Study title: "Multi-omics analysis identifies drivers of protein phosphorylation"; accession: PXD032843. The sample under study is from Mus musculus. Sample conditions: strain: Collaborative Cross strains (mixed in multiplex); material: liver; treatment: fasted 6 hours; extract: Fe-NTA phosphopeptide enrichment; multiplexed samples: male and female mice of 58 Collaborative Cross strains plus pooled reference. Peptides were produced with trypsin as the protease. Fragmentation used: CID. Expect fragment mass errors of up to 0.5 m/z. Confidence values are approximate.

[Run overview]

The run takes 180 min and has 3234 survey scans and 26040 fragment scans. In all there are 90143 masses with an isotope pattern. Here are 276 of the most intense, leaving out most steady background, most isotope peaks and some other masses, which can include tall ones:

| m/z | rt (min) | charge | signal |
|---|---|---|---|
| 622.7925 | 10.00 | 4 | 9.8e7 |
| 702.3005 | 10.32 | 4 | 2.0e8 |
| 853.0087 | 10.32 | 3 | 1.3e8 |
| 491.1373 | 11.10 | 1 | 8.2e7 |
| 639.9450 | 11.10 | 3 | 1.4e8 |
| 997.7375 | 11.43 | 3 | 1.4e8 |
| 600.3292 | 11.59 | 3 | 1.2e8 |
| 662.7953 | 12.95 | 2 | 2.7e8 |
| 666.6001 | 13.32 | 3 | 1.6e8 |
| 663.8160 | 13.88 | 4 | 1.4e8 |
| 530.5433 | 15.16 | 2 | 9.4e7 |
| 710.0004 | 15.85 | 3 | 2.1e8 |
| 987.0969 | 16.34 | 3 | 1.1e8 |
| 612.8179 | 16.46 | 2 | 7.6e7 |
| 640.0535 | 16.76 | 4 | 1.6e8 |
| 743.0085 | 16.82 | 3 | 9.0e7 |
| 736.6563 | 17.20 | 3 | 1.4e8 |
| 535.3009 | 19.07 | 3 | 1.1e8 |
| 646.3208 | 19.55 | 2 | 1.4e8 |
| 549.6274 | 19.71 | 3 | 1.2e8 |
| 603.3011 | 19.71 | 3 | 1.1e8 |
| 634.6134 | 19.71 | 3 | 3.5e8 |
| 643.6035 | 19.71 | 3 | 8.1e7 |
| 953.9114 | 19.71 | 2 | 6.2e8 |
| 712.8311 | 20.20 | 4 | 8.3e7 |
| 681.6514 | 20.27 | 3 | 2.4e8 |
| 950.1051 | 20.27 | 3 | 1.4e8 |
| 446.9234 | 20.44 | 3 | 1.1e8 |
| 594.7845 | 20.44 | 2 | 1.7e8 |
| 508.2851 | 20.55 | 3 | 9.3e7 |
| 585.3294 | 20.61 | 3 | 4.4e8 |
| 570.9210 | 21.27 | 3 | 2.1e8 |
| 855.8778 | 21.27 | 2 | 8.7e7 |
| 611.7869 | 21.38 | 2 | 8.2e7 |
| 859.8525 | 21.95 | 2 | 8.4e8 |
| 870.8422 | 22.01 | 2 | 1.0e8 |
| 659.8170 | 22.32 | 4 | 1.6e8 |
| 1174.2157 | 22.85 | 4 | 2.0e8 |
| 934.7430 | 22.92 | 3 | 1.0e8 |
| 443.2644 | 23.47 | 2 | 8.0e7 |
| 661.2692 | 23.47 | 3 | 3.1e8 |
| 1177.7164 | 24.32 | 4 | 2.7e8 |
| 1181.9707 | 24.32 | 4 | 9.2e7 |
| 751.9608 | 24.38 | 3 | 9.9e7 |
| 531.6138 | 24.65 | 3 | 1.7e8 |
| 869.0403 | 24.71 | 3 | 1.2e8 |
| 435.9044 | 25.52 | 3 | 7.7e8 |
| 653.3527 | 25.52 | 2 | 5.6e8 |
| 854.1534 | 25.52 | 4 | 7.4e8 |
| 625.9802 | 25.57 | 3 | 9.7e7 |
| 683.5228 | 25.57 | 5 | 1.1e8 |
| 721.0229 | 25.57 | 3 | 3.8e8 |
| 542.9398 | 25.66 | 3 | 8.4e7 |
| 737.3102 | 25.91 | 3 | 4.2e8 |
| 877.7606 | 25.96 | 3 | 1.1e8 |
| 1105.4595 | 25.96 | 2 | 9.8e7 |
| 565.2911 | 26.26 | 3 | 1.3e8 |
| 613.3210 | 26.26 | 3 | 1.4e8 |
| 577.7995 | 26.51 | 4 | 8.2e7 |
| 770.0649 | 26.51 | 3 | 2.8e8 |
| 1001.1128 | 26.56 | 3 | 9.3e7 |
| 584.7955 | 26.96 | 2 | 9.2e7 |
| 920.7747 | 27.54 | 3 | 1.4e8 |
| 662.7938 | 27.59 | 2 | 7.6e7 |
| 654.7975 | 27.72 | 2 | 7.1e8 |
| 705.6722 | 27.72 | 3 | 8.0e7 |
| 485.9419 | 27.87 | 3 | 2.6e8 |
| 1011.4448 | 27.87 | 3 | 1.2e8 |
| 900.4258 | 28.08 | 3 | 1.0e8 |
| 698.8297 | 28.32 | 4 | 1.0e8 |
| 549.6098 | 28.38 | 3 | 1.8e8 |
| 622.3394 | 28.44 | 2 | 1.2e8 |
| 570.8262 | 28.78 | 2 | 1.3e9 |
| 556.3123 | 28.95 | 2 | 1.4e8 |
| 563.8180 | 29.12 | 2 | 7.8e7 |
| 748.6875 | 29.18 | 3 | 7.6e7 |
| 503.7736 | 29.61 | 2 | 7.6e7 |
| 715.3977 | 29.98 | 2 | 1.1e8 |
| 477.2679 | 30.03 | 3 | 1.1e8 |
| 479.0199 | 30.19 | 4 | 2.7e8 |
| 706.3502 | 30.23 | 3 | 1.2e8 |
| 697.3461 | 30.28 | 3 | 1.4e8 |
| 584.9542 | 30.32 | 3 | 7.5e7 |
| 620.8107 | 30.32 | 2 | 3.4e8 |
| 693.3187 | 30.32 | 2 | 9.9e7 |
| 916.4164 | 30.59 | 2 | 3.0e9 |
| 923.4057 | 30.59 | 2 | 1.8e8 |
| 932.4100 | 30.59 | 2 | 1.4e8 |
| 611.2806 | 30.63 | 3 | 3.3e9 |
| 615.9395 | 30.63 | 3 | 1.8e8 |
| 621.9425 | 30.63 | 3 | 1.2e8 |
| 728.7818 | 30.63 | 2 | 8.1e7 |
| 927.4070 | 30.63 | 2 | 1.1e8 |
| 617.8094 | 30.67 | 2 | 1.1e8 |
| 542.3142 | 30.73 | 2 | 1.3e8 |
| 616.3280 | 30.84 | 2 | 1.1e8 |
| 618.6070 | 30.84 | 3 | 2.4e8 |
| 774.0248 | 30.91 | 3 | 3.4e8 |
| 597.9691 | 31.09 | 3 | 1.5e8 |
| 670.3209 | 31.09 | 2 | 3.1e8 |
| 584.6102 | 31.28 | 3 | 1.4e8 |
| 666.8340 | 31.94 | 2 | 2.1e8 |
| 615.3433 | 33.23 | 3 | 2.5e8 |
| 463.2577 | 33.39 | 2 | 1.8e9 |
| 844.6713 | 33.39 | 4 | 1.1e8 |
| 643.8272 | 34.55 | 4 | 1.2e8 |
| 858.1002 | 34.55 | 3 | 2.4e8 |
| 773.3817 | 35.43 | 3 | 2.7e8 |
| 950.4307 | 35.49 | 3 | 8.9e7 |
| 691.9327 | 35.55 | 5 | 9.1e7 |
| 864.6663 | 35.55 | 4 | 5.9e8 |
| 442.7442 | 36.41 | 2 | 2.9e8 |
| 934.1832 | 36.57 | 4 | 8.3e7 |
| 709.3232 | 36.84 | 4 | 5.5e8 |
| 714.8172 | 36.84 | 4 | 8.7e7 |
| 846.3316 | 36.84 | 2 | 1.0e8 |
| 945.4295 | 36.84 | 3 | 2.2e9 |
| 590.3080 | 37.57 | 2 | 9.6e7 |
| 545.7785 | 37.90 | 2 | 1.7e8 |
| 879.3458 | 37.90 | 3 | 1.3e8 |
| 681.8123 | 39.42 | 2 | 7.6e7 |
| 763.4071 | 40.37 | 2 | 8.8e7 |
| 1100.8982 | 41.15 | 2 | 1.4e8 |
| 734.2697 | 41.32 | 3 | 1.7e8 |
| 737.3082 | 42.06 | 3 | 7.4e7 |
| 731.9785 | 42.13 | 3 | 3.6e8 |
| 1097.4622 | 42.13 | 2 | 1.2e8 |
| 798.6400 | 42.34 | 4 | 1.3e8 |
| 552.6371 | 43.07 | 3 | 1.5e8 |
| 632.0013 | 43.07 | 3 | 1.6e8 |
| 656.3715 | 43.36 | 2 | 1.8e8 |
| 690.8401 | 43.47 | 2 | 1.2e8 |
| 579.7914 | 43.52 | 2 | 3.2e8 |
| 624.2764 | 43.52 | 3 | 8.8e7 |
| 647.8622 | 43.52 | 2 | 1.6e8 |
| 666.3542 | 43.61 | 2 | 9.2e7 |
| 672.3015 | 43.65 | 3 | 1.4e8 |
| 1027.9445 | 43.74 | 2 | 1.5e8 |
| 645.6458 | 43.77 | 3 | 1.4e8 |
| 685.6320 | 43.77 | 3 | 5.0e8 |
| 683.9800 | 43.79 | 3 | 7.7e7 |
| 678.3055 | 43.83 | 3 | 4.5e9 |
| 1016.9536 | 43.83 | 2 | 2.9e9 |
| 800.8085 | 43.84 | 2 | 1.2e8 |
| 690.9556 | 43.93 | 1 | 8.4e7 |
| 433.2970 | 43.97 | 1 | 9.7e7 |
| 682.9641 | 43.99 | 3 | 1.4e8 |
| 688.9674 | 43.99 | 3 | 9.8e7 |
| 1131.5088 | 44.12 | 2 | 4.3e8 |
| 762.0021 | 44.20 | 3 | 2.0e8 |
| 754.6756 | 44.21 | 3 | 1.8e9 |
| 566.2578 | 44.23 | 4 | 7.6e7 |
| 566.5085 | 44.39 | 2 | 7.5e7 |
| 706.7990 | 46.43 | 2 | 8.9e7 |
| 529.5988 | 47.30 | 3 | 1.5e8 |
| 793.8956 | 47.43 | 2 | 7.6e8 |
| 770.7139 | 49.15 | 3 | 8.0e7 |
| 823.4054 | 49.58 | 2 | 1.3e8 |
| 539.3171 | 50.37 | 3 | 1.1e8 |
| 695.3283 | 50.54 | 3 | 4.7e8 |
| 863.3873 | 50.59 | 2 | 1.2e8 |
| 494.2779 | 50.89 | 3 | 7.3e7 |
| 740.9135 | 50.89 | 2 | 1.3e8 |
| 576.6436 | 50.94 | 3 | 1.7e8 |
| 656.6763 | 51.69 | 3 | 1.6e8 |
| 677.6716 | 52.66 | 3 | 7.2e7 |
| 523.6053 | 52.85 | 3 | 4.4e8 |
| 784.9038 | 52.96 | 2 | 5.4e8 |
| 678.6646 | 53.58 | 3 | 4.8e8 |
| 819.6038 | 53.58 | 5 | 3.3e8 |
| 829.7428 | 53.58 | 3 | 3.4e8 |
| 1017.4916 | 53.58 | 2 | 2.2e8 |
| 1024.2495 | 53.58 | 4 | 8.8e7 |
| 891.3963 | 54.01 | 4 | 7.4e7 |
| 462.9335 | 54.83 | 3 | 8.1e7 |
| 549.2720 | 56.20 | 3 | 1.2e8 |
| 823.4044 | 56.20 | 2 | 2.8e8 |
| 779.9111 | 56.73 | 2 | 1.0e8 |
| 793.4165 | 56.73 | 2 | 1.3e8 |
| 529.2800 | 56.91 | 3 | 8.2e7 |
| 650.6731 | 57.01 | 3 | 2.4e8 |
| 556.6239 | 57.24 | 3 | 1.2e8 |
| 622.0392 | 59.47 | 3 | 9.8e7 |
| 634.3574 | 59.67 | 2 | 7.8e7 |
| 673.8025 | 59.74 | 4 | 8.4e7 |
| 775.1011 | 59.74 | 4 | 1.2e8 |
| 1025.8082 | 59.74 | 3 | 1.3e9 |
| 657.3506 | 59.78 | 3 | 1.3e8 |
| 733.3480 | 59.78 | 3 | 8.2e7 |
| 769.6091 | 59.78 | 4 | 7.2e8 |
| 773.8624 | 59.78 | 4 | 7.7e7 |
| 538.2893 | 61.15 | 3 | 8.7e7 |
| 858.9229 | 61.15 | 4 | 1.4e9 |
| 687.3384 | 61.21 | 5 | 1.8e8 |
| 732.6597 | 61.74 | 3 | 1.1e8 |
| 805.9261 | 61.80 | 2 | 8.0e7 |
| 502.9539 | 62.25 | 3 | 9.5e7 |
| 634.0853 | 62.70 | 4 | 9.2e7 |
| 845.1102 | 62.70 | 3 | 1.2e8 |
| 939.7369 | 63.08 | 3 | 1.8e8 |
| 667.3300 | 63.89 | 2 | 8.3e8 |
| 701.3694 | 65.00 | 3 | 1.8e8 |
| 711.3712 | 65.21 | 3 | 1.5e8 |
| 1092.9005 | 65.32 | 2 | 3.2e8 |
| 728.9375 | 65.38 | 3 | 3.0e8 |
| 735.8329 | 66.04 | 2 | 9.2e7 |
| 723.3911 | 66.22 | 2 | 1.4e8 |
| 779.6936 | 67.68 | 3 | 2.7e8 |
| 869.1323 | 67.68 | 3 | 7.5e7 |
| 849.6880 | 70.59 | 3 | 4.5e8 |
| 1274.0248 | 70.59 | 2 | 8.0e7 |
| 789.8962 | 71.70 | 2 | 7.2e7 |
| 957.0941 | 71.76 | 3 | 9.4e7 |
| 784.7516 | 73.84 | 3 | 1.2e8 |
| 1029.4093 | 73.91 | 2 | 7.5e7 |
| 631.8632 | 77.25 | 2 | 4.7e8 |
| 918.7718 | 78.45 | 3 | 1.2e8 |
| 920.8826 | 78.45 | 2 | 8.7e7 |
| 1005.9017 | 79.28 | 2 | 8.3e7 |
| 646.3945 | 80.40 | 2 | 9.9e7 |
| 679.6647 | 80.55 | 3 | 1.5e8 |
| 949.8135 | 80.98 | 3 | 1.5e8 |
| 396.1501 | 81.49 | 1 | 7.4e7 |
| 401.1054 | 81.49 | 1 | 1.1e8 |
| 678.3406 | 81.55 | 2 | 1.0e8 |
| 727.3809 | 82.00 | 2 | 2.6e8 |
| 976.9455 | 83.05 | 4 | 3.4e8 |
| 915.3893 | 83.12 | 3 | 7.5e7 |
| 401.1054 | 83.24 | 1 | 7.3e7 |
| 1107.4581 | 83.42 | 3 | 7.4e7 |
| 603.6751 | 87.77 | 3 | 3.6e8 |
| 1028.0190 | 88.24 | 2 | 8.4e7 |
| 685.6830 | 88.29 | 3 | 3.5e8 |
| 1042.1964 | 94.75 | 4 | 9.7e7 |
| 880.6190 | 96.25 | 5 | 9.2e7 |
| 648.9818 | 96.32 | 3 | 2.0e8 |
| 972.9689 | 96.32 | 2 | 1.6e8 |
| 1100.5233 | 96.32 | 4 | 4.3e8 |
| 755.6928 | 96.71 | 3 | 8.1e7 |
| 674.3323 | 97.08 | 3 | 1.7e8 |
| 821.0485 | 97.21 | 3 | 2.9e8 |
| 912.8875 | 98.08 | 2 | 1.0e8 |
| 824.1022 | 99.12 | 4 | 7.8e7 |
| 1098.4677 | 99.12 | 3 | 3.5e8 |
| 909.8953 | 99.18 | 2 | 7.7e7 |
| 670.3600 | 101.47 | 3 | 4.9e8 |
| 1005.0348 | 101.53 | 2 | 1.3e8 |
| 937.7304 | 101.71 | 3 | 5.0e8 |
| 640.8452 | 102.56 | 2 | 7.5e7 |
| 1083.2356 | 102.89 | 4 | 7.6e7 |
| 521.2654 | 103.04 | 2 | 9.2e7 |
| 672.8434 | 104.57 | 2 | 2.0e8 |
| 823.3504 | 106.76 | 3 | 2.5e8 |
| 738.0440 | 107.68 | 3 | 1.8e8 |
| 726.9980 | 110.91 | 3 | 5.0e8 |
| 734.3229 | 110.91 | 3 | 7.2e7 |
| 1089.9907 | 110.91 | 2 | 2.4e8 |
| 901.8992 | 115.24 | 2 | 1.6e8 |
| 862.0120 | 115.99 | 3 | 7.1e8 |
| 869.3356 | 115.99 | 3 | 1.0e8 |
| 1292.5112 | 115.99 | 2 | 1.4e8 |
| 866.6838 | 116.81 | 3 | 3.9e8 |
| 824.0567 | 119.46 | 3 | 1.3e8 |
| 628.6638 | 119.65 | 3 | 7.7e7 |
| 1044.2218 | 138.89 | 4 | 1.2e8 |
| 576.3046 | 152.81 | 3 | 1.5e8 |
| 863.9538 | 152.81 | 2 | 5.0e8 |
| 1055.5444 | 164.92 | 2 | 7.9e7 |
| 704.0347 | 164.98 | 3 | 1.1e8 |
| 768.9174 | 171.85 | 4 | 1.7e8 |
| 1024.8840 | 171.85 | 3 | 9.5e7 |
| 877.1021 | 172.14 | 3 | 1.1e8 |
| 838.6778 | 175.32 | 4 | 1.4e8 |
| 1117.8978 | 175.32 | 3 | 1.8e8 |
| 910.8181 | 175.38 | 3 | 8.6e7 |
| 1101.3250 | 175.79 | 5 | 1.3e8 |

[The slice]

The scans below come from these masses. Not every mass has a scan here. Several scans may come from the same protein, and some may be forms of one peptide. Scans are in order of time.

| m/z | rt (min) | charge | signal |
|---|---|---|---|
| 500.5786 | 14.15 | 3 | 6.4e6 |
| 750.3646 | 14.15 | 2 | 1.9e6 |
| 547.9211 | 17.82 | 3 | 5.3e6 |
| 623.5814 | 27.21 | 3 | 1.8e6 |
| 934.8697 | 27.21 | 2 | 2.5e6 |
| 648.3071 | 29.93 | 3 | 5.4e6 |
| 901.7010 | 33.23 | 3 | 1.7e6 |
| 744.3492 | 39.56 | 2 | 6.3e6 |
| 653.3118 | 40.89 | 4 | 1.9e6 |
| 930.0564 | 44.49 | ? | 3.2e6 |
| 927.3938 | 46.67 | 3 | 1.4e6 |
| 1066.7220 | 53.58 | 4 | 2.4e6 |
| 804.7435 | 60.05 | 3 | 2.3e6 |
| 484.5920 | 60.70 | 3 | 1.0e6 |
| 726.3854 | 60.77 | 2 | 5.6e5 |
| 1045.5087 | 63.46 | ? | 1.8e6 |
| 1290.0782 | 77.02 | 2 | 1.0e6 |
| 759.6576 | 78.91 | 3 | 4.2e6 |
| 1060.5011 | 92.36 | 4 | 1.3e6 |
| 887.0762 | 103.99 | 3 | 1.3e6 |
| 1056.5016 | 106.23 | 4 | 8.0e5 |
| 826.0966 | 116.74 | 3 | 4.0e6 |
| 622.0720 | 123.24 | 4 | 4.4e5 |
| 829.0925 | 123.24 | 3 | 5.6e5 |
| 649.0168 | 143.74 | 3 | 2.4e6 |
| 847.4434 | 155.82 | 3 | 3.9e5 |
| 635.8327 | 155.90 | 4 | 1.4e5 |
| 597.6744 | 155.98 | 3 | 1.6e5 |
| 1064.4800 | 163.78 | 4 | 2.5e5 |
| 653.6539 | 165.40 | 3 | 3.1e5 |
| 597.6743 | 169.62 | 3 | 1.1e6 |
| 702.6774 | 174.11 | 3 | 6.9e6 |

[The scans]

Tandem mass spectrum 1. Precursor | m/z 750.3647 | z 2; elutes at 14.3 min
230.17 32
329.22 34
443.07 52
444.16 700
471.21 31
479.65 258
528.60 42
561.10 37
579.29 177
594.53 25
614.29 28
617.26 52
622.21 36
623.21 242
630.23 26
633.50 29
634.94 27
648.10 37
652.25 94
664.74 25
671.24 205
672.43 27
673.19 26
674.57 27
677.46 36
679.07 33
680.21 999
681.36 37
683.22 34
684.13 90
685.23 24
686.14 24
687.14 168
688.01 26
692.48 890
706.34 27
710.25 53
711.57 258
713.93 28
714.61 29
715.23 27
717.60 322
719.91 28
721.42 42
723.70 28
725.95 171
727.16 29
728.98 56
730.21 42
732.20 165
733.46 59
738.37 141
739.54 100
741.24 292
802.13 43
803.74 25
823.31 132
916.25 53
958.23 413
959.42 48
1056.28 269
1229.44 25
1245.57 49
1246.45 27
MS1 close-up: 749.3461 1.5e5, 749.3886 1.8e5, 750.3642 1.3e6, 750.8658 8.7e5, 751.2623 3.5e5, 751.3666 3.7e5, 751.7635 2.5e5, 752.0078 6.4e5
Putative peptide: (tmt)-VDGPRS(ph)PSYGR, probability 95%
Source protein: Serine/arginine-rich splicing factor 1 (Srsf1, Q6PDM2)
Assignments: 329.22 b1; 444.16 b2; 479.65 y9-H3PO4 2+; 561.10 y5-H2O; 579.29 y5; 614.29 b10-H3PO4 2+; 648.10 y6-H3PO4; 741.24 precursor-H2O 2+; 823.31 b6-H3PO4; 958.23 y9-H3PO4; 959.42 y9-H3PO4 isotope; 1056.28 y9

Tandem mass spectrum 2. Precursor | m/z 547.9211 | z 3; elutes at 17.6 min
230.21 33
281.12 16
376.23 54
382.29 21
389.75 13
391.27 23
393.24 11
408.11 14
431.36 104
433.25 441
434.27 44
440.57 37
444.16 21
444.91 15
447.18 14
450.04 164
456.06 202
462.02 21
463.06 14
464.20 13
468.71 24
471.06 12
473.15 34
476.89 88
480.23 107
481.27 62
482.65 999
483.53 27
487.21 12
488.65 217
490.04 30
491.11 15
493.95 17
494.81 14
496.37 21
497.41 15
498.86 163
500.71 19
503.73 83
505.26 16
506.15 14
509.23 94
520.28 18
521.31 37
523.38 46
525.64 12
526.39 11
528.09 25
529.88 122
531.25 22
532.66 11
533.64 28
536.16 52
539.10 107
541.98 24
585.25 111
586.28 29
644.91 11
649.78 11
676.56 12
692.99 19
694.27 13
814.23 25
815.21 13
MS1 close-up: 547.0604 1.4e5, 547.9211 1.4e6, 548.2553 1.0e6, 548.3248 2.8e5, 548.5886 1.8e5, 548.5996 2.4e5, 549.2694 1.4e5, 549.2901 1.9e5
Putative peptide: no confident match

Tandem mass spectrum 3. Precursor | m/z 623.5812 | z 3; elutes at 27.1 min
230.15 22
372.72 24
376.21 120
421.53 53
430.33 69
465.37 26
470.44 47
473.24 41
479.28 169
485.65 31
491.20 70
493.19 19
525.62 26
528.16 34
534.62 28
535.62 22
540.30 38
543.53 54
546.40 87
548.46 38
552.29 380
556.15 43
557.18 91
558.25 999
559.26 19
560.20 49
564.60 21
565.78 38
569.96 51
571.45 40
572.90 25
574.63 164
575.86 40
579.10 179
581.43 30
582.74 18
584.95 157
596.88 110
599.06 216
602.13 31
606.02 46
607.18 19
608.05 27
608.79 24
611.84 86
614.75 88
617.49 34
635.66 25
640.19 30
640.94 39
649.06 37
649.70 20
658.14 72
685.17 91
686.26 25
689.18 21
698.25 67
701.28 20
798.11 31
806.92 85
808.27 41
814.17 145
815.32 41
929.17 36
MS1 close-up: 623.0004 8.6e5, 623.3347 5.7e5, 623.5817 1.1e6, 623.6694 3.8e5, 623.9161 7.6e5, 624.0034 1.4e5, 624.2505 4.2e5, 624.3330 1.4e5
Putative peptide: (tmt)-YYEEDS(ph)DS(ph)DK(tmt), probability 99%
Source protein: E3 ubiquitin-protein ligase Praja-1 (Pja1, O55176)
Assignments: 376.21 y1; 421.53 y5-H3PO4 2+; 479.28 y6-H3PO4 2+; 491.20 y2; 543.53 y7-H3PO4 2+; 556.15 b2; 557.18 b7-H3PO4 2+; 560.20 y3-H3PO4; 640.19 y3-H2O; 658.14 y3; 685.17 b3; 686.26 b3 isotope; 698.25 b9-H3PO4 2+; 814.17 b4; 815.32 b4 isotope

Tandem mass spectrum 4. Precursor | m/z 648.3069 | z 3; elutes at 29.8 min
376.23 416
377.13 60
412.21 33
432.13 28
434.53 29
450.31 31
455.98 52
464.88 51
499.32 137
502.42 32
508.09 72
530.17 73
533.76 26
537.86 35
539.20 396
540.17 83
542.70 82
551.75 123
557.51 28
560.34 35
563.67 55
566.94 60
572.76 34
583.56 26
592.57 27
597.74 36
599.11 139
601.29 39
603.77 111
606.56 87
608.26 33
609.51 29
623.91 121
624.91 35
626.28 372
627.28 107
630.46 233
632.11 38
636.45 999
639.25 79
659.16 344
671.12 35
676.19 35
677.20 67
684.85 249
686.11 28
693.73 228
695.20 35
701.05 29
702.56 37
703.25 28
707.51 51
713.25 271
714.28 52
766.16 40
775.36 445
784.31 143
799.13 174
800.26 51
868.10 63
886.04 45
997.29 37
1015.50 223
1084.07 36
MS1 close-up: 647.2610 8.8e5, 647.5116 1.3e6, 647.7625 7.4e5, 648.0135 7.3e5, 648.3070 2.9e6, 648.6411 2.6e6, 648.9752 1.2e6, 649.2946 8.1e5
Putative peptide: (tmt)-SS(ph)SDLSESQSSYK(tmt), probability 40%; alternatively (tmt)-SSS(ph)DLSESQSSYK(tmt), probability 40%; alternatively (tmt)-S(ph)SSDLSESQSSYK(tmt), probability 20%
Localization is not certain.
Source protein: Transmembrane protein 102 (Tmem102, Q3UPR7)
Assignments (top candidate): 376.23 y1; 377.13 y1 isotope; 464.88 y6 2+; 499.32 b7-H2O 2+; 539.20 y2; 540.17 y2 isotope; 542.70 b8-H2O 2+; 551.75 b8 2+; 572.76 y8 2+; 606.56 b9-H2O 2+; 608.26 y3-H2O; 626.28 y3; 627.28 y3 isotope; 659.16 b10 2+; 686.11 b4; 693.73 b11-H2O 2+; 713.25 y4; 714.28 y4 isotope; 775.36 b12-H2O 2+; 784.31 b12 2+; 799.13 b5; 800.26 b5 isotope; 1015.50 b7

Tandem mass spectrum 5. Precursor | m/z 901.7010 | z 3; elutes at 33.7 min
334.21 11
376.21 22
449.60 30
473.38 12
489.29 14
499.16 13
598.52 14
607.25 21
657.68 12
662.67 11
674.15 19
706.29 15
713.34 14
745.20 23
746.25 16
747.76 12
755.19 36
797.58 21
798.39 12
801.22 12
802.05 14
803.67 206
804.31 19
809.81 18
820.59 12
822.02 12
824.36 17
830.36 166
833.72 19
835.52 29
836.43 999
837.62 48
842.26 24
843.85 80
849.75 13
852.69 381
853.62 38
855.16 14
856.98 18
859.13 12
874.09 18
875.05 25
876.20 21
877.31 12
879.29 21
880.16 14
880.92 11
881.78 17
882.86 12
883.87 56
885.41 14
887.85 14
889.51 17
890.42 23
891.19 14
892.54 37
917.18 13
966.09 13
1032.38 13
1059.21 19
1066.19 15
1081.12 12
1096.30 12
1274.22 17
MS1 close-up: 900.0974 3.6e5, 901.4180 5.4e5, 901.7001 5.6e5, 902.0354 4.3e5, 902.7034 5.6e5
Putative peptide: unknown

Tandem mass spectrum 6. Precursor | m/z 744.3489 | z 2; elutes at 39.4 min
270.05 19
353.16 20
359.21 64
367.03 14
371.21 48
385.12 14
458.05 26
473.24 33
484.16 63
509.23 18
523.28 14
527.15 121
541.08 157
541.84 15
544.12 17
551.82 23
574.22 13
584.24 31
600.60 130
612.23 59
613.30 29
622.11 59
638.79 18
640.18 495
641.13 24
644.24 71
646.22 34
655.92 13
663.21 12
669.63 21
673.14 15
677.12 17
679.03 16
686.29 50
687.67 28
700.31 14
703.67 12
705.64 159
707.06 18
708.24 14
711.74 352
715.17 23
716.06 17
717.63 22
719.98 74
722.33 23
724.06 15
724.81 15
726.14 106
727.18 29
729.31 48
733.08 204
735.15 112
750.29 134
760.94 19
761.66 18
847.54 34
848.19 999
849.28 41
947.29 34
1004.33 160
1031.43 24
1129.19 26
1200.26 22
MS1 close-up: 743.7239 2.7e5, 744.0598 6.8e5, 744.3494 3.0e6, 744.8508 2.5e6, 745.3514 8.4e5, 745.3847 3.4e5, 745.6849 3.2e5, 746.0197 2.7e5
Putative peptide: (ac)-ASSPVGVPS(ph)PQPSR, probability 99%
Source protein: Serine/threonine-protein kinase Sgk2 (Sgk2, Q9QZS5)
Assignments: 359.21 y3; 484.16 b5; 541.08 b6; 551.82 y11-H3PO4 2+; 584.24 y5; 600.60 y11 2+; 612.23 a7; 622.11 b7-H2O; 640.18 b7; 641.13 b7 isotope; 644.24 y12 2+; 687.67 y13 2+; 733.08 y6-H2O; 735.15 precursor-H2O 2+; 750.29 y7-H3PO4; 848.19 y7; 947.29 y8; 1004.33 y9; 1031.43 b11-H3PO4

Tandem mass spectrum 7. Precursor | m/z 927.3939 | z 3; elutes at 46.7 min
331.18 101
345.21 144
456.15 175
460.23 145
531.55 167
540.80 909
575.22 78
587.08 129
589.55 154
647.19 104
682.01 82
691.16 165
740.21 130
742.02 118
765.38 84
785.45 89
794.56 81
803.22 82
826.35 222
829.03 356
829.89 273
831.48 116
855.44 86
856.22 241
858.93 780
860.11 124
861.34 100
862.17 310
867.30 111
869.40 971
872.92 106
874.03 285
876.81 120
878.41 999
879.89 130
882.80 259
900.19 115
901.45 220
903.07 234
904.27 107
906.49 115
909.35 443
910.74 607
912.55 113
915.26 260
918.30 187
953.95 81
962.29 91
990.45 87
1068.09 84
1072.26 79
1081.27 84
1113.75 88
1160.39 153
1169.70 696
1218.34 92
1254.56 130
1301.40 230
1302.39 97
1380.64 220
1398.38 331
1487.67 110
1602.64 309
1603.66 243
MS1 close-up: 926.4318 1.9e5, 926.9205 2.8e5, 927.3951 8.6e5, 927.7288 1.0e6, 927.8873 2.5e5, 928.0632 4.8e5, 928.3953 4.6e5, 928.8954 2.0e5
Putative peptide: (tmt)-DPVSGSGAGNTEWDTGYDS(ph)DERR, probability 75%; alternatively (tmt)-DPVSGSGAGNTEWDT(ph)GYDSDERR, probability 20%
Localization is not certain.
Source protein: Fibroblast growth factor receptor substrate 2 (Frs2, Q8C180)
Assignments (top candidate): 331.18 y2; 345.21 b1; 460.23 y3; 540.80 y9-H3PO4 2+; 575.22 y4; 587.08 b11 2+; 647.19 y10 2+; 691.16 y11-H3PO4 2+; 740.21 y11 2+; 742.02 y5; 829.03 b7; 855.44 y13 2+; 900.19 b8; 912.55 y14 2+; 962.29 b17 2+; 1169.70 y21 2+ or y22-H3PO4 2+; 1218.34 y22 2+; 1254.56 b22-H3PO4 2+; 1301.40 b12; 1302.39 b12 isotope; 1487.67 b13; 1602.64 b14; 1603.66 b14 isotope

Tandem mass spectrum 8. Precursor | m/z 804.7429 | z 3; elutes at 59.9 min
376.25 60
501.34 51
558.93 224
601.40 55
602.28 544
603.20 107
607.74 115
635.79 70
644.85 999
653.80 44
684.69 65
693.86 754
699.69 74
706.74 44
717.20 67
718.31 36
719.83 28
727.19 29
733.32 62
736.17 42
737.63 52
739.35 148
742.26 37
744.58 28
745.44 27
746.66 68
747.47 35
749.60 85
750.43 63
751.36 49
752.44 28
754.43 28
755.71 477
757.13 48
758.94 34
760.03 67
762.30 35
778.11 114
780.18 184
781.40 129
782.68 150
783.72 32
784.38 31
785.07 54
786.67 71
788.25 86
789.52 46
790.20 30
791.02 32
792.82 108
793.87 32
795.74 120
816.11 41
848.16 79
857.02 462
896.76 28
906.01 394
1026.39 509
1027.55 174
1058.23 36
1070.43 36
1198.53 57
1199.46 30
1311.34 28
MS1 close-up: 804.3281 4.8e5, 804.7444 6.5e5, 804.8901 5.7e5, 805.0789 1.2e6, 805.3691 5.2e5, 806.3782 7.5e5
Putative peptide: (tmt)-ESEK(tmt)S(ph)DGDPIVDPEK(tmt), probability 65%; alternatively (tmt)-ES(ph)EK(tmt)SDGDPIVDPEK(tmt), probability 30%
Localization is not certain.
Source protein: SWI/SNF complex subunit SMARCC2 (Smarcc2, Q6PDG5)
Assignments (top candidate): 376.25 y1; 501.34 b5-H3PO4 2+; 558.93 b6-H3PO4 2+; 602.28 y3; 603.20 y3 isotope; 644.85 b8-H3PO4 2+; 693.86 b8 2+; 857.02 b12-H3PO4 2+; 906.01 b12 2+; 1026.39 y7; 1198.53 y9; 1199.46 y9 isotope

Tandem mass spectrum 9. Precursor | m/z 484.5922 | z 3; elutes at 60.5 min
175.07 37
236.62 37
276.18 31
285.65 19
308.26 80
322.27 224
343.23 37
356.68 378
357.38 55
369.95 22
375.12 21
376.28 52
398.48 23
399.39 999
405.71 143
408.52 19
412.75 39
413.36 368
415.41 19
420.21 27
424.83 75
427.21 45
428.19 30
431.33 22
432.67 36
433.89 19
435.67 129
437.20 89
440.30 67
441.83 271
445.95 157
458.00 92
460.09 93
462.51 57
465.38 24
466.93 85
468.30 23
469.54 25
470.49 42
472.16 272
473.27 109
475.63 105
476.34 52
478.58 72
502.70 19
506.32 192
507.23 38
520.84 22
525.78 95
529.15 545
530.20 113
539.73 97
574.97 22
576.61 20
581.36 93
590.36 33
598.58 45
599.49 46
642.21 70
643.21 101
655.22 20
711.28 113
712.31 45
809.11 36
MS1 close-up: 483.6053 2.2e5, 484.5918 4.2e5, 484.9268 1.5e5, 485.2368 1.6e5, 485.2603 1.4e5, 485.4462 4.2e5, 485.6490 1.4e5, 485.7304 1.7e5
Putative peptide: (tmt)-LYHS(ph)LGPVTR, probability 99%
Source protein: Ras-specific guanine nucleotide-releasing factor RalGPS2 (Ralgps2, Q9ERD6)
Assignments: 175.07 y1; 276.18 y2; 343.23 b1; 356.68 b4-H3PO4 2+; 375.12 y3; 413.36 b5-H3PO4 2+; 424.83 y8-H3PO4 2+; 441.83 b6-H3PO4 2+; 472.16 y4; 473.27 y4 isotope; 506.32 b2 or y9-H3PO4 2+; 529.15 y5; 530.20 y5 isotope; 539.73 b8-H3PO4 2+ or b7 2+; 590.36 b9-H3PO4 2+; 642.21 y6; 643.21 b3; 711.28 y7-H3PO4

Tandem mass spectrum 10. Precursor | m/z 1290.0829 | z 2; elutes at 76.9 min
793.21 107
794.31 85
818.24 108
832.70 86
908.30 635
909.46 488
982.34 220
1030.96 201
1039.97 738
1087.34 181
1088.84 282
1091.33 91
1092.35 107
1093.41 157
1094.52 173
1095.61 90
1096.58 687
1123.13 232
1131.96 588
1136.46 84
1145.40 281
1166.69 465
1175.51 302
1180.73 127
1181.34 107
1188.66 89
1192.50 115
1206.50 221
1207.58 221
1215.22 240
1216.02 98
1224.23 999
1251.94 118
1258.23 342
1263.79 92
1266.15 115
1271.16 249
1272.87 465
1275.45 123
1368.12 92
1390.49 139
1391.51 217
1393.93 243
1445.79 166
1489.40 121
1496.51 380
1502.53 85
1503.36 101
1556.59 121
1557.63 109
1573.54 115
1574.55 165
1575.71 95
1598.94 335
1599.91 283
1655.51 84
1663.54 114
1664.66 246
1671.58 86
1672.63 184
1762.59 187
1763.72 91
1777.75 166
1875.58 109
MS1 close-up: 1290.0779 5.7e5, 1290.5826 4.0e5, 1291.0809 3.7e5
Putative peptide: (tmt)-AHNLQDGQLS(ph)DTGDLGEDIASN, probability 55%; alternatively (tmt)-AHNLQDGQLSDT(ph)GDLGEDIASN, probability 45%
Localization is not certain.
Source protein: Kinesin-like protein KIF21A (Kif21a, Q9QXL2)
Assignments (top candidate): 793.21 b5; 818.24 y8; 908.30 b6; 1039.97 b18-H3PO4 2+; 1091.33 y11; 1093.41 b8; 1131.96 b20-H3PO4 2+; 1175.51 b21-H3PO4 2+; 1188.66 b9-H2O; 1206.50 b9 or y12; 1224.23 b21 2+; 1275.45 y13-H3PO4 or b10-H3PO4; 1390.49 b11-H3PO4; 1573.54 y16-H3PO4; 1663.54 b14-H3PO4; 1671.58 y16

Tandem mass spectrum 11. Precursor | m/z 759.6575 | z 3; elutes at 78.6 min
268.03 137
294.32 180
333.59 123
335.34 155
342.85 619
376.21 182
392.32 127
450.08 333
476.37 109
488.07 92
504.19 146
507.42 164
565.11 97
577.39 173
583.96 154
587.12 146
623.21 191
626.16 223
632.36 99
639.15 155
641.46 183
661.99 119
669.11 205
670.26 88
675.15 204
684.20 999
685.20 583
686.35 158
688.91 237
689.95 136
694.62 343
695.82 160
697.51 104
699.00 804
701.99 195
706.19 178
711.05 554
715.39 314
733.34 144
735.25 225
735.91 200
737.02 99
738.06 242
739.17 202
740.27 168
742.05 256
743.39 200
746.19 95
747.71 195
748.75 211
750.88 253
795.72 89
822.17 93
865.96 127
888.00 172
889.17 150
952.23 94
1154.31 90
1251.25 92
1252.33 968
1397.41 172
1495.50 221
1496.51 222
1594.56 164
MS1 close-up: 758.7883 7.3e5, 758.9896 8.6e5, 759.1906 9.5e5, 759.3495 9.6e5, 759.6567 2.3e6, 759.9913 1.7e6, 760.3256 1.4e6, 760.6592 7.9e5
Putative peptide: (tmt)-VFFDT(ph)DDDDDVPHSTSR, probability 99%
Source protein: E3 ubiquitin-protein ligase Praja-1 (Pja1, O55176)
Assignments: 294.32 y5 2+ or y8-H2O 3+; 342.85 y6 2+; 392.32 y7 2+; 450.08 y4; 476.37 b2; 507.42 y9 2+; 565.11 y10 2+; 583.96 b8-H3PO4 2+; 587.12 y5; 623.21 b3; 641.46 b9-H3PO4 2+; 684.20 y6; 685.20 y6 isotope; 699.00 b10-H3PO4 2+; 747.71 b10 2+; 1495.50 b11-H3PO4; 1496.51 b11-H3PO4 isotope

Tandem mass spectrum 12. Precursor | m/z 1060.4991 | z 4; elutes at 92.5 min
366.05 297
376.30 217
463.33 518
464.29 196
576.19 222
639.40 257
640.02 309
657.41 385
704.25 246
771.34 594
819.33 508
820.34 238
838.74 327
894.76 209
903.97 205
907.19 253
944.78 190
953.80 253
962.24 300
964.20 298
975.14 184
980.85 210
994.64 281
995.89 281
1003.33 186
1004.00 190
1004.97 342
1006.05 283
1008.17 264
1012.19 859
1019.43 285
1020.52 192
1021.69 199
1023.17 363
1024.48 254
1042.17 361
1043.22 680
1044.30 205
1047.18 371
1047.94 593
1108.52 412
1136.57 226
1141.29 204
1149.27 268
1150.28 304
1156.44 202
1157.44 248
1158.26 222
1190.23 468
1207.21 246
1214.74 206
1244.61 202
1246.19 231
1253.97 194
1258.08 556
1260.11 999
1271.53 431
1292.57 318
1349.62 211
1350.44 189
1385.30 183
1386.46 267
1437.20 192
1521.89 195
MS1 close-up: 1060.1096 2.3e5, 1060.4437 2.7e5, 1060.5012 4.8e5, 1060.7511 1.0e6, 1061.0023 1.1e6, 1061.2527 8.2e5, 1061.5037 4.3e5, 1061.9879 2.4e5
Putative peptide: (tmt)-QSLVPAHPM(ox)APPS(ph)PSTTSSNNNSSSSSNSGWDQLSK(tmt), probability 30%; alternatively (tmt)-QSLVPAHPM(ox)APPSPSTTS(ph)SNNNSSSSSNSGWDQLSK(tmt), probability 5%; alternatively (tmt)-QSLVPAHPM(ox)APPSPSTTSS(ph)NNNSSSSSNSGWDQLSK(tmt), probability 5%; alternatively (tmt)-QSLVPAHPM(ox)APPSPS(ph)TTSSNNNSSSSSNSGWDQLSK(tmt), probability 5%
Localization is not certain.
Source protein: RNA-binding motif, single-stranded-interacting protein 1 (Rbms1, Q91W59), if the peptide is right
Assignments (top candidate): 376.30 y1; 463.33 y2; 464.29 y2 isotope; 576.19 y3; 639.40 b4-H2O or b10 2+; 657.41 b4; 704.25 y4; 771.34 b13-H3PO4 2+; 819.33 y5; 820.34 y5 isotope; 907.19 y15 2+; 964.20 b17-H3PO4 2+ or y16 2+; 1157.44 b20 2+; 1271.53 b22 2+

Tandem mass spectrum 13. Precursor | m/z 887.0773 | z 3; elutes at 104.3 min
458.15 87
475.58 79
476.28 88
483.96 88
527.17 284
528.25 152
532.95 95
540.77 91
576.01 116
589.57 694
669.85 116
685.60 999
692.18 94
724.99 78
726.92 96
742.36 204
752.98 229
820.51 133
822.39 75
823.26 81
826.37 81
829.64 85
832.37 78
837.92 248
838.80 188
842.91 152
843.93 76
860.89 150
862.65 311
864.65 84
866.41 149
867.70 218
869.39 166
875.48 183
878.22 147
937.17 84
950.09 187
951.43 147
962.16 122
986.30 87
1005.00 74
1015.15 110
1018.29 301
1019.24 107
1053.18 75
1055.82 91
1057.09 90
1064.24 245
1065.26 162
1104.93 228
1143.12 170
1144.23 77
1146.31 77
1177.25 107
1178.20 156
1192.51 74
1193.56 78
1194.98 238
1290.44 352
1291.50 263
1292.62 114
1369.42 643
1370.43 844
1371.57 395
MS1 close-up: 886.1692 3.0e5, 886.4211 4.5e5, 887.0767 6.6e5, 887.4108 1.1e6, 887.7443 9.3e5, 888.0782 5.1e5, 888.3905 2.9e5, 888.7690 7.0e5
Putative peptide: (tmt)-LDS(ph)PEVNIIPEQDEC(cam)MAHPR, probability 99%
Source protein: NK-tumor recognition protein (Nktr, P30415)
Assignments: 458.15 b2; 475.58 b6 2+; 527.17 b3-H3PO4; 685.60 y11 2+; 823.26 b12 2+ or a5; 950.09 b6; 1015.15 y8; 1018.29 y17 2+; 1064.24 b7; 1065.26 b7 isotope; 1143.12 y9; 1144.23 y9 isotope; 1177.25 b8; 1192.51 b9-H3PO4; 1290.44 b9; 1291.50 b9 isotope; 1369.42 y11

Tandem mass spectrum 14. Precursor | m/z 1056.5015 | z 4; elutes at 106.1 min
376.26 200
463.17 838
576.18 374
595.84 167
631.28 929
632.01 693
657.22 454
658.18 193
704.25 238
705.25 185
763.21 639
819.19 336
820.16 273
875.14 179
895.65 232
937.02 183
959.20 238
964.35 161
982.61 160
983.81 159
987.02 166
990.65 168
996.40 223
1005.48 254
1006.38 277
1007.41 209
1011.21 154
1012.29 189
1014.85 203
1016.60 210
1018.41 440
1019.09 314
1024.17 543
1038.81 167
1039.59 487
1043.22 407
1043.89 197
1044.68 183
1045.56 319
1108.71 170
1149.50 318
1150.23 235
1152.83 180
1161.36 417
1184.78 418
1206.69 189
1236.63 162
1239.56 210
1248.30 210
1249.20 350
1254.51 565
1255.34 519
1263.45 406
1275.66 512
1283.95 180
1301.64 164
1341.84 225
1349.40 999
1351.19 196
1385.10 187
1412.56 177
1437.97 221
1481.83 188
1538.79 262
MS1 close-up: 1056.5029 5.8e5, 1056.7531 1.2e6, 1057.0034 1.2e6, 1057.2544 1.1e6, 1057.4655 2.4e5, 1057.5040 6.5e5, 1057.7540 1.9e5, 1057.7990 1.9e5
Putative peptide: (tmt)-QSLVPAHPMAPPS(ph)PSTTSSNNNSSSSSNSGWDQLSK(tmt), probability 25%; alternatively (tmt)-QSLVPAHPMAPPSPSTTS(ph)SNNNSSSSSNSGWDQLSK(tmt), probability 5%; alternatively (tmt)-QSLVPAHPMAPPSPSTTSSNNNS(ph)SSSSNSGWDQLSK(tmt), probability 5%; alternatively (tmt)-QSLVPAHPMAPPSPSTTSSNNNSS(ph)SSSNSGWDQLSK(tmt), probability 5%
Localization is not certain.
Source protein: RNA-binding motif, single-stranded-interacting protein 1 (Rbms1, Q91W59), if the peptide is right
Assignments (top candidate): 463.17 y2; 576.18 y3; 595.84 b9 2+; 631.28 b10 2+; 657.22 b4; 658.18 b4 isotope; 704.25 y4; 763.21 b13-H3PO4 2+ or y12 2+; 819.19 y5; 1005.48 y6; 1149.50 y8; 1263.45 y9; 1481.83 y26 2+

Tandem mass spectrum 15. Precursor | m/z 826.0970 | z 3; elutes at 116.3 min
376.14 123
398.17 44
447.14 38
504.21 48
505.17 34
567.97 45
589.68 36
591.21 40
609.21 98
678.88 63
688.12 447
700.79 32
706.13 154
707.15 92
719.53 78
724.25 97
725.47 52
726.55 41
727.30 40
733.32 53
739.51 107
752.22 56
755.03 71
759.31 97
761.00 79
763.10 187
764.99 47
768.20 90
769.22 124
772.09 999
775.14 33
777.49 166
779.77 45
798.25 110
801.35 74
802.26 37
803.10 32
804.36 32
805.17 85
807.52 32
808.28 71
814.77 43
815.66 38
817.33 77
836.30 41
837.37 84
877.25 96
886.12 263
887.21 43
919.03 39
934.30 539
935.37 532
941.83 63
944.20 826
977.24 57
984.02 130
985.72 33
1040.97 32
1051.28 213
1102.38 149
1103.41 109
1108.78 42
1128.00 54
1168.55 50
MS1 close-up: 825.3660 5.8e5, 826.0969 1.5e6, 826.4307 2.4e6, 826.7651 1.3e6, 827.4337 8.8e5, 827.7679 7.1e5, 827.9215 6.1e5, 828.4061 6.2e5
Putative peptide: (tmt)-S(ph)VIDPIPAPVGDSNVDSGAK(tmt), probability 99%
Source protein: Serine/threonine-protein kinase PAK 2 (Pak2, Q8CIN4)
Assignments: 376.14 y1; 398.17 b2-H3PO4; 447.14 y2; 504.21 y3; 589.68 y10 2+; 609.21 b3; 688.12 y12 2+; 706.13 y5; 707.15 y5 isotope; 724.25 b4; 772.09 y14 2+; 805.17 y6; 837.37 b15-H3PO4 2+; 886.12 b15 2+; 934.30 b6 or y17 2+; 1051.28 b19 2+; 1102.38 b8; 1103.41 b8 isotope

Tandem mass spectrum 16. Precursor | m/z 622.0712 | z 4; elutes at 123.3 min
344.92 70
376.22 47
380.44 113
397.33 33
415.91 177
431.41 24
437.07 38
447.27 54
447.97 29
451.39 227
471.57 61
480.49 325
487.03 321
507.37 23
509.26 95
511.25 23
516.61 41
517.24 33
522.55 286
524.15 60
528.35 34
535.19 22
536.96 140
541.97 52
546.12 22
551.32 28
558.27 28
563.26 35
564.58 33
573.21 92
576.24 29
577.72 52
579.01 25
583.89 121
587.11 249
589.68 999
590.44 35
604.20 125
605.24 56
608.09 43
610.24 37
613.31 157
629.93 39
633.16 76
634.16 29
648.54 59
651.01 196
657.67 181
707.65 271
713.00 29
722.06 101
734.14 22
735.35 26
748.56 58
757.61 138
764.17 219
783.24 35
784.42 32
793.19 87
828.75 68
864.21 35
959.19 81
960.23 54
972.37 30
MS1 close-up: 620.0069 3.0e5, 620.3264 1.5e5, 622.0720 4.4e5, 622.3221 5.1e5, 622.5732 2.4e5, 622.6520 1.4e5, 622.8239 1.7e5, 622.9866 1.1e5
Putative peptide: (tmt)-SSAAAAAAAAAEGALLPQTPPS(ph)PR, probability 90%; alternatively (tmt)-SSAAAAAAAAAEGALLPQT(ph)PPSPR, probability 5%
Localization is not certain.
Source protein: Ras-specific guanine nucleotide-releasing factor RalGPS2 (Ralgps2, Q9ERD6)
Assignments (top candidate): 376.22 a2; 380.44 b7 2+; 415.91 b8 2+; 447.27 a3; 451.39 b9 2+; 480.49 y8 2+; 487.03 b10 2+; 536.96 y9 2+; 587.11 b12 2+; 633.16 y5; 634.16 y5 isotope; 651.01 b14 2+; 657.67 y12 2+; 707.65 b15 2+; 722.06 y13 2+; 757.61 y14 2+; 764.17 b16 2+; 793.19 y15 2+; 959.19 y8; 960.23 y8 isotope

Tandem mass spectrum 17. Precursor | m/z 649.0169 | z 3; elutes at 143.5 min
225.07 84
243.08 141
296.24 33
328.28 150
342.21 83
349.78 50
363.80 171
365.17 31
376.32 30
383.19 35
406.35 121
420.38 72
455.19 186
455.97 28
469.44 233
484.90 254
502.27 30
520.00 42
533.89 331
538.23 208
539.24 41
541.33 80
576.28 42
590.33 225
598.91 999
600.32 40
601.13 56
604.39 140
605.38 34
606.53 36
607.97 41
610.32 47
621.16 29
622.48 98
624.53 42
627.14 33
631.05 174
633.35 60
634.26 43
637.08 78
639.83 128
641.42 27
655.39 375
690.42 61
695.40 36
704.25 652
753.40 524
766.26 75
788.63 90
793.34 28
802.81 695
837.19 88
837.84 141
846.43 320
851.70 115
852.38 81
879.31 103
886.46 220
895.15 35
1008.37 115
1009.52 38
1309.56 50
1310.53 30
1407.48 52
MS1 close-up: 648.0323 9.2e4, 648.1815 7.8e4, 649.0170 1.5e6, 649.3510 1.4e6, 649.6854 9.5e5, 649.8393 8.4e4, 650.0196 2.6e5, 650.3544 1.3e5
Putative peptide: (tmt)-SRLS(ph)AIEIDIPVVSH, probability 65%; alternatively (tmt)-S(ph)RLSAIEIDIPVVSH, probability 35%
Localization is not certain.
Source protein: Claudin-12 (Cldn12, Q9ET43)
Assignments (top candidate): 225.07 y2-H2O; 243.08 y2; 328.28 b4-H3PO4 2+; 342.21 y3; 363.80 b5-H3PO4 2+; 420.38 b6-H3PO4 2+; 455.19 b2-H2O; 469.44 b6 2+; 484.90 b7-H3PO4 2+; 533.89 b7 2+; 538.23 y5; 539.24 y5 isotope; 541.33 b8-H3PO4 2+; 590.33 b8 2+; 598.91 b9-H3PO4 2+; 633.35 y6-H2O; 655.39 b4-H3PO4 or b10-H3PO4 2+; 695.40 b10-H2O 2+; 704.25 b10 2+ or b11-H3PO4 2+; 753.40 b4 or b12-H3PO4 2+; 766.26 y7; 793.34 b12-H2O 2+; 802.81 b12 2+ or b13-H3PO4 2+; 846.43 b14-H3PO4 2+; 851.70 b13 2+; 879.31 y8; 886.46 b14-H2O 2+; 1008.37 y9; 1009.52 y9 isotope; 1309.56 b10-H3PO4; 1310.53 b10-H3PO4 isotope

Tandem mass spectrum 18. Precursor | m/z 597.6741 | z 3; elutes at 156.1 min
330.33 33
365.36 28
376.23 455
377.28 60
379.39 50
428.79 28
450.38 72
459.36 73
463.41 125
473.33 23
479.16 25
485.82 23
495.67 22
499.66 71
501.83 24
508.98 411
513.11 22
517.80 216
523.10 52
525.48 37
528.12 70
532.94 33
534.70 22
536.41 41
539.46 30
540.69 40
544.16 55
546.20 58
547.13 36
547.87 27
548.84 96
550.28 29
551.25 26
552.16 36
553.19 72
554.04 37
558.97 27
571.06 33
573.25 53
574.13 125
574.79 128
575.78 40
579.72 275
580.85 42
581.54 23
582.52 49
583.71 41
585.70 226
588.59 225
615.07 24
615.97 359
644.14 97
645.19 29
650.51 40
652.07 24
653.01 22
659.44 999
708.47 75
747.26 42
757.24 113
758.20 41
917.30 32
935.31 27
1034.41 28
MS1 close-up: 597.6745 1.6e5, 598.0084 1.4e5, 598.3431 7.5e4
Putative peptide: (tmt)-FLASVSTVLT(ph)SK(tmt), probability 45%; alternatively (tmt)-FIASVSTVLT(ph)SK(tmt), probability 45%; alternatively (tmt)-FLASVSTVLTS(ph)K(tmt), probability 10%
Source protein: Hemoglobin subunit alpha (Hba, P01942) (or a close relative)
Assignments (top candidate): 376.23 y1; 463.41 y2; 508.98 b8-H2O 2+; 517.80 b8 2+; 574.79 b9 2+; 615.97 y9 2+; 644.14 y3; 645.19 y3 isotope; 659.44 y4-H3PO4 or b11-H3PO4 2+; 757.24 y4; 758.20 y4 isotope

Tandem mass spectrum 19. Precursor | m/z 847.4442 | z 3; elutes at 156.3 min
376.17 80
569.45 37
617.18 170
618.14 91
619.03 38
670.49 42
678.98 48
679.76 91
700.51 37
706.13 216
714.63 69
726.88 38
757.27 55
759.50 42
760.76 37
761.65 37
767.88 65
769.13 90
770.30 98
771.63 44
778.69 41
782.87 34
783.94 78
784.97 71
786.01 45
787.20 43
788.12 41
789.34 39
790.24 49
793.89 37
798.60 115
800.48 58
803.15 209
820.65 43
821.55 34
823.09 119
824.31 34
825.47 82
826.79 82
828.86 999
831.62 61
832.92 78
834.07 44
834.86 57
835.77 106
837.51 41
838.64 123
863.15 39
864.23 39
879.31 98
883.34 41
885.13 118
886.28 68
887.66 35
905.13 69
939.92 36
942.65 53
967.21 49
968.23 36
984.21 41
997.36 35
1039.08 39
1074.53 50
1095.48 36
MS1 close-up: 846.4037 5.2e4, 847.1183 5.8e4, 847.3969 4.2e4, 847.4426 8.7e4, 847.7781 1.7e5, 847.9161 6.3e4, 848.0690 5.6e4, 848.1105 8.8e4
Putative peptide: (tmt)-IPEISIQDMTAQVTS(ph)PSGK(tmt), probability 85%
Source protein: Filamin-A (Flna, Q8BTM8)
Assignments: 376.17 y1; 617.18 y4; 618.14 y4 isotope; 679.76 b10 2+; 706.13 b11-H2O 2+ or b11-NH3 2+; 769.13 b5; 828.86 b13 2+; 879.31 b14 2+; 885.13 y6; 984.21 y7

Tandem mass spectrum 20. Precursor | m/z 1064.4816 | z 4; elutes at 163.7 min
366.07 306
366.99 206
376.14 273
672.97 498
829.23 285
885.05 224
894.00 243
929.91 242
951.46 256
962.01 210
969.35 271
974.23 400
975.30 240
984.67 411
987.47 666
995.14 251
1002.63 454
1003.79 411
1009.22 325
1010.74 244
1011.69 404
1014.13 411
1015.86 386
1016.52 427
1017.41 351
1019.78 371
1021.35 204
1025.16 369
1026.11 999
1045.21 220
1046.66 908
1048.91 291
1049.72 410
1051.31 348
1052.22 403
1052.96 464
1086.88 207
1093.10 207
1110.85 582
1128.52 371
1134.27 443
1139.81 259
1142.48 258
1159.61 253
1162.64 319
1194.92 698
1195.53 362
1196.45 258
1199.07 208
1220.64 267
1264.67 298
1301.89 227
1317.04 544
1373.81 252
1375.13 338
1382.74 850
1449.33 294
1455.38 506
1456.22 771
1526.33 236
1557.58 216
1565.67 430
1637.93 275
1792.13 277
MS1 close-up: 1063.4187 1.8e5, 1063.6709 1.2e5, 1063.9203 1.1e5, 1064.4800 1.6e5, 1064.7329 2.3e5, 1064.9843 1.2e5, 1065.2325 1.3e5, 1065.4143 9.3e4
Putative peptide: not identified

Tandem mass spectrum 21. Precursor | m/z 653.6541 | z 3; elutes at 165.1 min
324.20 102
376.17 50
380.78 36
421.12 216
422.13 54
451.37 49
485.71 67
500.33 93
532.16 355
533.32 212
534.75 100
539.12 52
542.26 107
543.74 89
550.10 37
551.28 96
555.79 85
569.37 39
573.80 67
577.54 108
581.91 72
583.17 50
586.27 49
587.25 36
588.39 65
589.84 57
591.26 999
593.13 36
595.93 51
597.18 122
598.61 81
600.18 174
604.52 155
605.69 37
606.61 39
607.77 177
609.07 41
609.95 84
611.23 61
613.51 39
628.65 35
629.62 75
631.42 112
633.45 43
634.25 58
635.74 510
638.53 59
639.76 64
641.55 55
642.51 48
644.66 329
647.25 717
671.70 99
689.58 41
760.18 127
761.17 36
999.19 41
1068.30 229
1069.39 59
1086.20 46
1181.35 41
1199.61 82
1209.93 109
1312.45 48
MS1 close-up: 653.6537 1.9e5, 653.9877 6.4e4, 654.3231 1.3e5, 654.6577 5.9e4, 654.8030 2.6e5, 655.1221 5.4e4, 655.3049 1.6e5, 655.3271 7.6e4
Putative peptide: (tmt)-LS(ph)SSWESLLPEPAHP, probability 40%; alternatively (tmt)-LSS(ph)SWESLLPEPAHP, probability 30%; alternatively (tmt)-LSSS(ph)WESLLPEPAHP, probability 25%
Localization is not certain.
Source protein: Spectrin beta chain, erythrocytic (Sptb, P15508)
Assignments (top candidate): 324.20 y3 or y6 2+; 380.78 y7 2+; 421.12 y4; 422.13 y4 isotope; 500.33 b6 2+; 532.16 y5-H2O; 534.75 b7-H2O 2+; 543.74 b7 2+; 550.10 y5; 551.28 b8-H3PO4 2+; 586.27 b4-H3PO4; 591.26 b8-H2O 2+; 597.18 b3; 600.18 b8 2+; 607.77 b9-H3PO4 2+; 647.25 y6; 760.18 y7 or y14-H3PO4 2+; 1068.30 b7-H2O; 1069.39 b7-H2O isotope; 1199.61 b8; 1312.45 b9

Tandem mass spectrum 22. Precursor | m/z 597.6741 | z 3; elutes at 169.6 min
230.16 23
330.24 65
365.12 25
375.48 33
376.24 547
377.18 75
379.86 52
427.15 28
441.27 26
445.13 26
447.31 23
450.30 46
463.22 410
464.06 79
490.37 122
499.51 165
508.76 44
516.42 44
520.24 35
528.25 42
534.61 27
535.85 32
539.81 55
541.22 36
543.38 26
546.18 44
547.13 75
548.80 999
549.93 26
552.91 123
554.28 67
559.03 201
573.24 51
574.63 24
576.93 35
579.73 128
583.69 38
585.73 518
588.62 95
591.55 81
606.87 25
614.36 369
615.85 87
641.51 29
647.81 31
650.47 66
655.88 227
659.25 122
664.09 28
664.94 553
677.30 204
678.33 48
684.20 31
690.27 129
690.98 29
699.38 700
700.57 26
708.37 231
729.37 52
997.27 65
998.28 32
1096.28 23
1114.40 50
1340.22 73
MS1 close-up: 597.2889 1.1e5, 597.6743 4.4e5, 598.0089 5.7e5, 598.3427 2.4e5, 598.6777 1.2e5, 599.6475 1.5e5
Putative peptide: (tmt)-FLAS(ph)VSTVLTSK(tmt), probability 30%; alternatively (tmt)-FIAS(ph)VSTVLTSK(tmt), probability 30%; alternatively (tmt)-FLASVS(ph)TVLTSK(tmt), probability 25%; alternatively (tmt)-FLASVST(ph)VLTSK(tmt), probability 5%
Source protein: Hemoglobin subunit alpha (Hba, P01942) (or a close relative)
Assignments (top candidate): 376.24 y1; 463.22 y2; 464.06 y2 isotope; 490.37 b2; 499.51 b7-H2O 2+; 543.38 b3-H2O; 548.80 b8-H2O 2+; 591.55 precursor-H2O 3+; 614.36 b9 2+; 615.85 y9 2+ or b10-H3PO4 2+; 655.88 b10-H2O 2+; 659.25 b11-H3PO4 2+ or y11-H3PO4 2+; 664.94 b10 2+; 677.30 y4; 678.33 y4 isotope; 708.37 b11 2+ or y11 2+; 729.37 b5-H3PO4; 1114.40 b8

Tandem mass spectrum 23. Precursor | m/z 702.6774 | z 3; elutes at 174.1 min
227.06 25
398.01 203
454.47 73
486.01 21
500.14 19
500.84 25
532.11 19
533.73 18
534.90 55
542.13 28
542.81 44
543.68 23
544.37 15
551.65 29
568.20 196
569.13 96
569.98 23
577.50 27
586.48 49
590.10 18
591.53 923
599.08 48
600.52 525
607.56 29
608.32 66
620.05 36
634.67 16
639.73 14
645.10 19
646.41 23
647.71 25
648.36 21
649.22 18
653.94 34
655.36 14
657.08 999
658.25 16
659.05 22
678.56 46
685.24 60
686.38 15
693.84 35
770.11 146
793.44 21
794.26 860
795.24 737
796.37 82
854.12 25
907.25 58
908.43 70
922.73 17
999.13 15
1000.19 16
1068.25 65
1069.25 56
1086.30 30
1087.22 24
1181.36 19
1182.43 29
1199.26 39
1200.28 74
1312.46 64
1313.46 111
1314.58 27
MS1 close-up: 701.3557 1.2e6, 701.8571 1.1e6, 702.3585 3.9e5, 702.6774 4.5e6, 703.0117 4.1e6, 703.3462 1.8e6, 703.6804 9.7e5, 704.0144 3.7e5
Putative peptide: (tmt)-LSSS(ph)WESLLPEPAHPF, probability 40%; alternatively (tmt)-LSS(ph)SWESLLPEPAHPF, probability 30%; alternatively (tmt)-LS(ph)SSWESLLPEPAHPF, probability 25%
Localization is not certain.
Source protein: Spectrin beta chain, erythrocytic (Sptb, P15508)
Assignments (top candidate): 398.01 y7 2+; 568.20 y5; 569.13 y5 isotope; 591.53 b8-H2O 2+; 600.52 b8 2+; 647.71 b9-H2O 2+; 657.08 b9 2+; 770.11 b11 2+; 794.26 y7; 907.25 y8; 1068.25 b7-H2O; 1086.30 b7; 1087.22 b7 isotope; 1199.26 b8; 1312.46 b9

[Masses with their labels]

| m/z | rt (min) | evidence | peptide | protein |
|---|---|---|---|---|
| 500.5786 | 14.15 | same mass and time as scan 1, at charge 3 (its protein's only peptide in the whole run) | (tmt)-VDGPRS(ph)PSYGR | Srsf1 (rests on one peptide) |
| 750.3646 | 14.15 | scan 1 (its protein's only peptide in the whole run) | (tmt)-VDGPRS(ph)PSYGR | Srsf1 (rests on one peptide) |
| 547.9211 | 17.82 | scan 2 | unknown | - |
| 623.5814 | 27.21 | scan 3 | (tmt)-YYEEDS(ph)DS(ph)DK(tmt) | Pja1 |
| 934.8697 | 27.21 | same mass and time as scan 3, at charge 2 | (tmt)-YYEEDS(ph)DS(ph)DK(tmt) | Pja1 |
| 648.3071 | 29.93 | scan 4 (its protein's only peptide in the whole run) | (tmt)-SS(ph)SDLSESQSSYK(tmt) (site uncertain) | Tmem102 (rests on one peptide) |
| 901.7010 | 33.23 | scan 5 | unknown | - |
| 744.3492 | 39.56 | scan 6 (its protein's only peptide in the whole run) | (ac)-ASSPVGVPS(ph)PQPSR | Sgk2 (rests on one peptide) |
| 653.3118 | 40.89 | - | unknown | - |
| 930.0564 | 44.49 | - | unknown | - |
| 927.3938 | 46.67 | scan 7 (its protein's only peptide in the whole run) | (tmt)-DPVSGSGAGNTEWDTGYDS(ph)DERR (site uncertain) | Frs2 (rests on one peptide) |
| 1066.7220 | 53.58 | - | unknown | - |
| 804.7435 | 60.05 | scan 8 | (tmt)-ESEK(tmt)S(ph)DGDPIVDPEK(tmt) (site uncertain) | Smarcc2 |
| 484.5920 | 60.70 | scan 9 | (tmt)-LYHS(ph)LGPVTR | Ralgps2 |
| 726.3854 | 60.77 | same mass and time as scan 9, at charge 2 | (tmt)-LYHS(ph)LGPVTR | Ralgps2 |
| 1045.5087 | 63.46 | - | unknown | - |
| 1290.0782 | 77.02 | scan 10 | (tmt)-AHNLQDGQLS(ph)DTGDLGEDIASN (site uncertain) | Kif21a |
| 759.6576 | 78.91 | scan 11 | (tmt)-VFFDT(ph)DDDDDVPHSTSR | Pja1 |
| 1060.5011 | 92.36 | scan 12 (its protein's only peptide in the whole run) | (tmt)-QSLVPAHPM(ox)APPS(ph)PSTTSSNNNSSSSSNSGWDQLSK(tmt) (only a guess) | Rbms1, if the peptide is right (rests on one peptide) |
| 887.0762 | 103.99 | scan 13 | (tmt)-LDS(ph)PEVNIIPEQDEC(cam)MAHPR | Nktr |
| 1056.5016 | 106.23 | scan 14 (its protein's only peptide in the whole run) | (tmt)-QSLVPAHPMAPPS(ph)PSTTSSNNNSSSSSNSGWDQLSK(tmt) (only a guess) | Rbms1, if the peptide is right (rests on one peptide) |
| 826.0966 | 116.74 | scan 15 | (tmt)-S(ph)VIDPIPAPVGDSNVDSGAK(tmt) | Pak2 |
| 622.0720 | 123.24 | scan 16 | (tmt)-SSAAAAAAAAAEGALLPQTPPS(ph)PR (site uncertain) | Ralgps2 |
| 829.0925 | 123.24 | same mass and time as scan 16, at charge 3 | (tmt)-SSAAAAAAAAAEGALLPQTPPS(ph)PR (site uncertain) | Ralgps2 |
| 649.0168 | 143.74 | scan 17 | (tmt)-SRLS(ph)AIEIDIPVVSH (site uncertain) | Cldn12 |
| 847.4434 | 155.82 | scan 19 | (tmt)-IPEISIQDMTAQVTS(ph)PSGK(tmt) | Flna |
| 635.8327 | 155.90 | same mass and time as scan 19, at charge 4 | (tmt)-IPEISIQDMTAQVTS(ph)PSGK(tmt) | Flna |
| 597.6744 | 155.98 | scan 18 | (tmt)-FLASVSTVLT(ph)SK(tmt) (site uncertain) | Hba (or a close relative) |
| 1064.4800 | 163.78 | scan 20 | unknown | - |
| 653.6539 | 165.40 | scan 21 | (tmt)-LS(ph)SSWESLLPEPAHP (site uncertain) | Sptb |
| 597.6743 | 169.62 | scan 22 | (tmt)-FLAS(ph)VSTVLTSK(tmt) (site uncertain) | Hba (or a close relative) |
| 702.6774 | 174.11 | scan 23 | (tmt)-LSSS(ph)WESLLPEPAHPF (site uncertain) | Sptb |

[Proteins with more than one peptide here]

- Scans 3 and 11: 2 peptides of E3 ubiquitin-protein ligase Praja-1 (Pja1, O55176). These scans cover residues 227-243 and 312-321 of its 578 residues.
- Scans 9 and 16: 2 peptides of Ras-specific guanine nucleotide-releasing factor RalGPS2 (Ralgps2, Q9ERD6). These scans cover residues 315-338 and 426-435 of its 590 residues.
- Scans 21 and 23: 2 peptides of Spectrin beta chain, erythrocytic (Sptb, P15508). These scans cover residues 2113-2128 of its 2128 residues.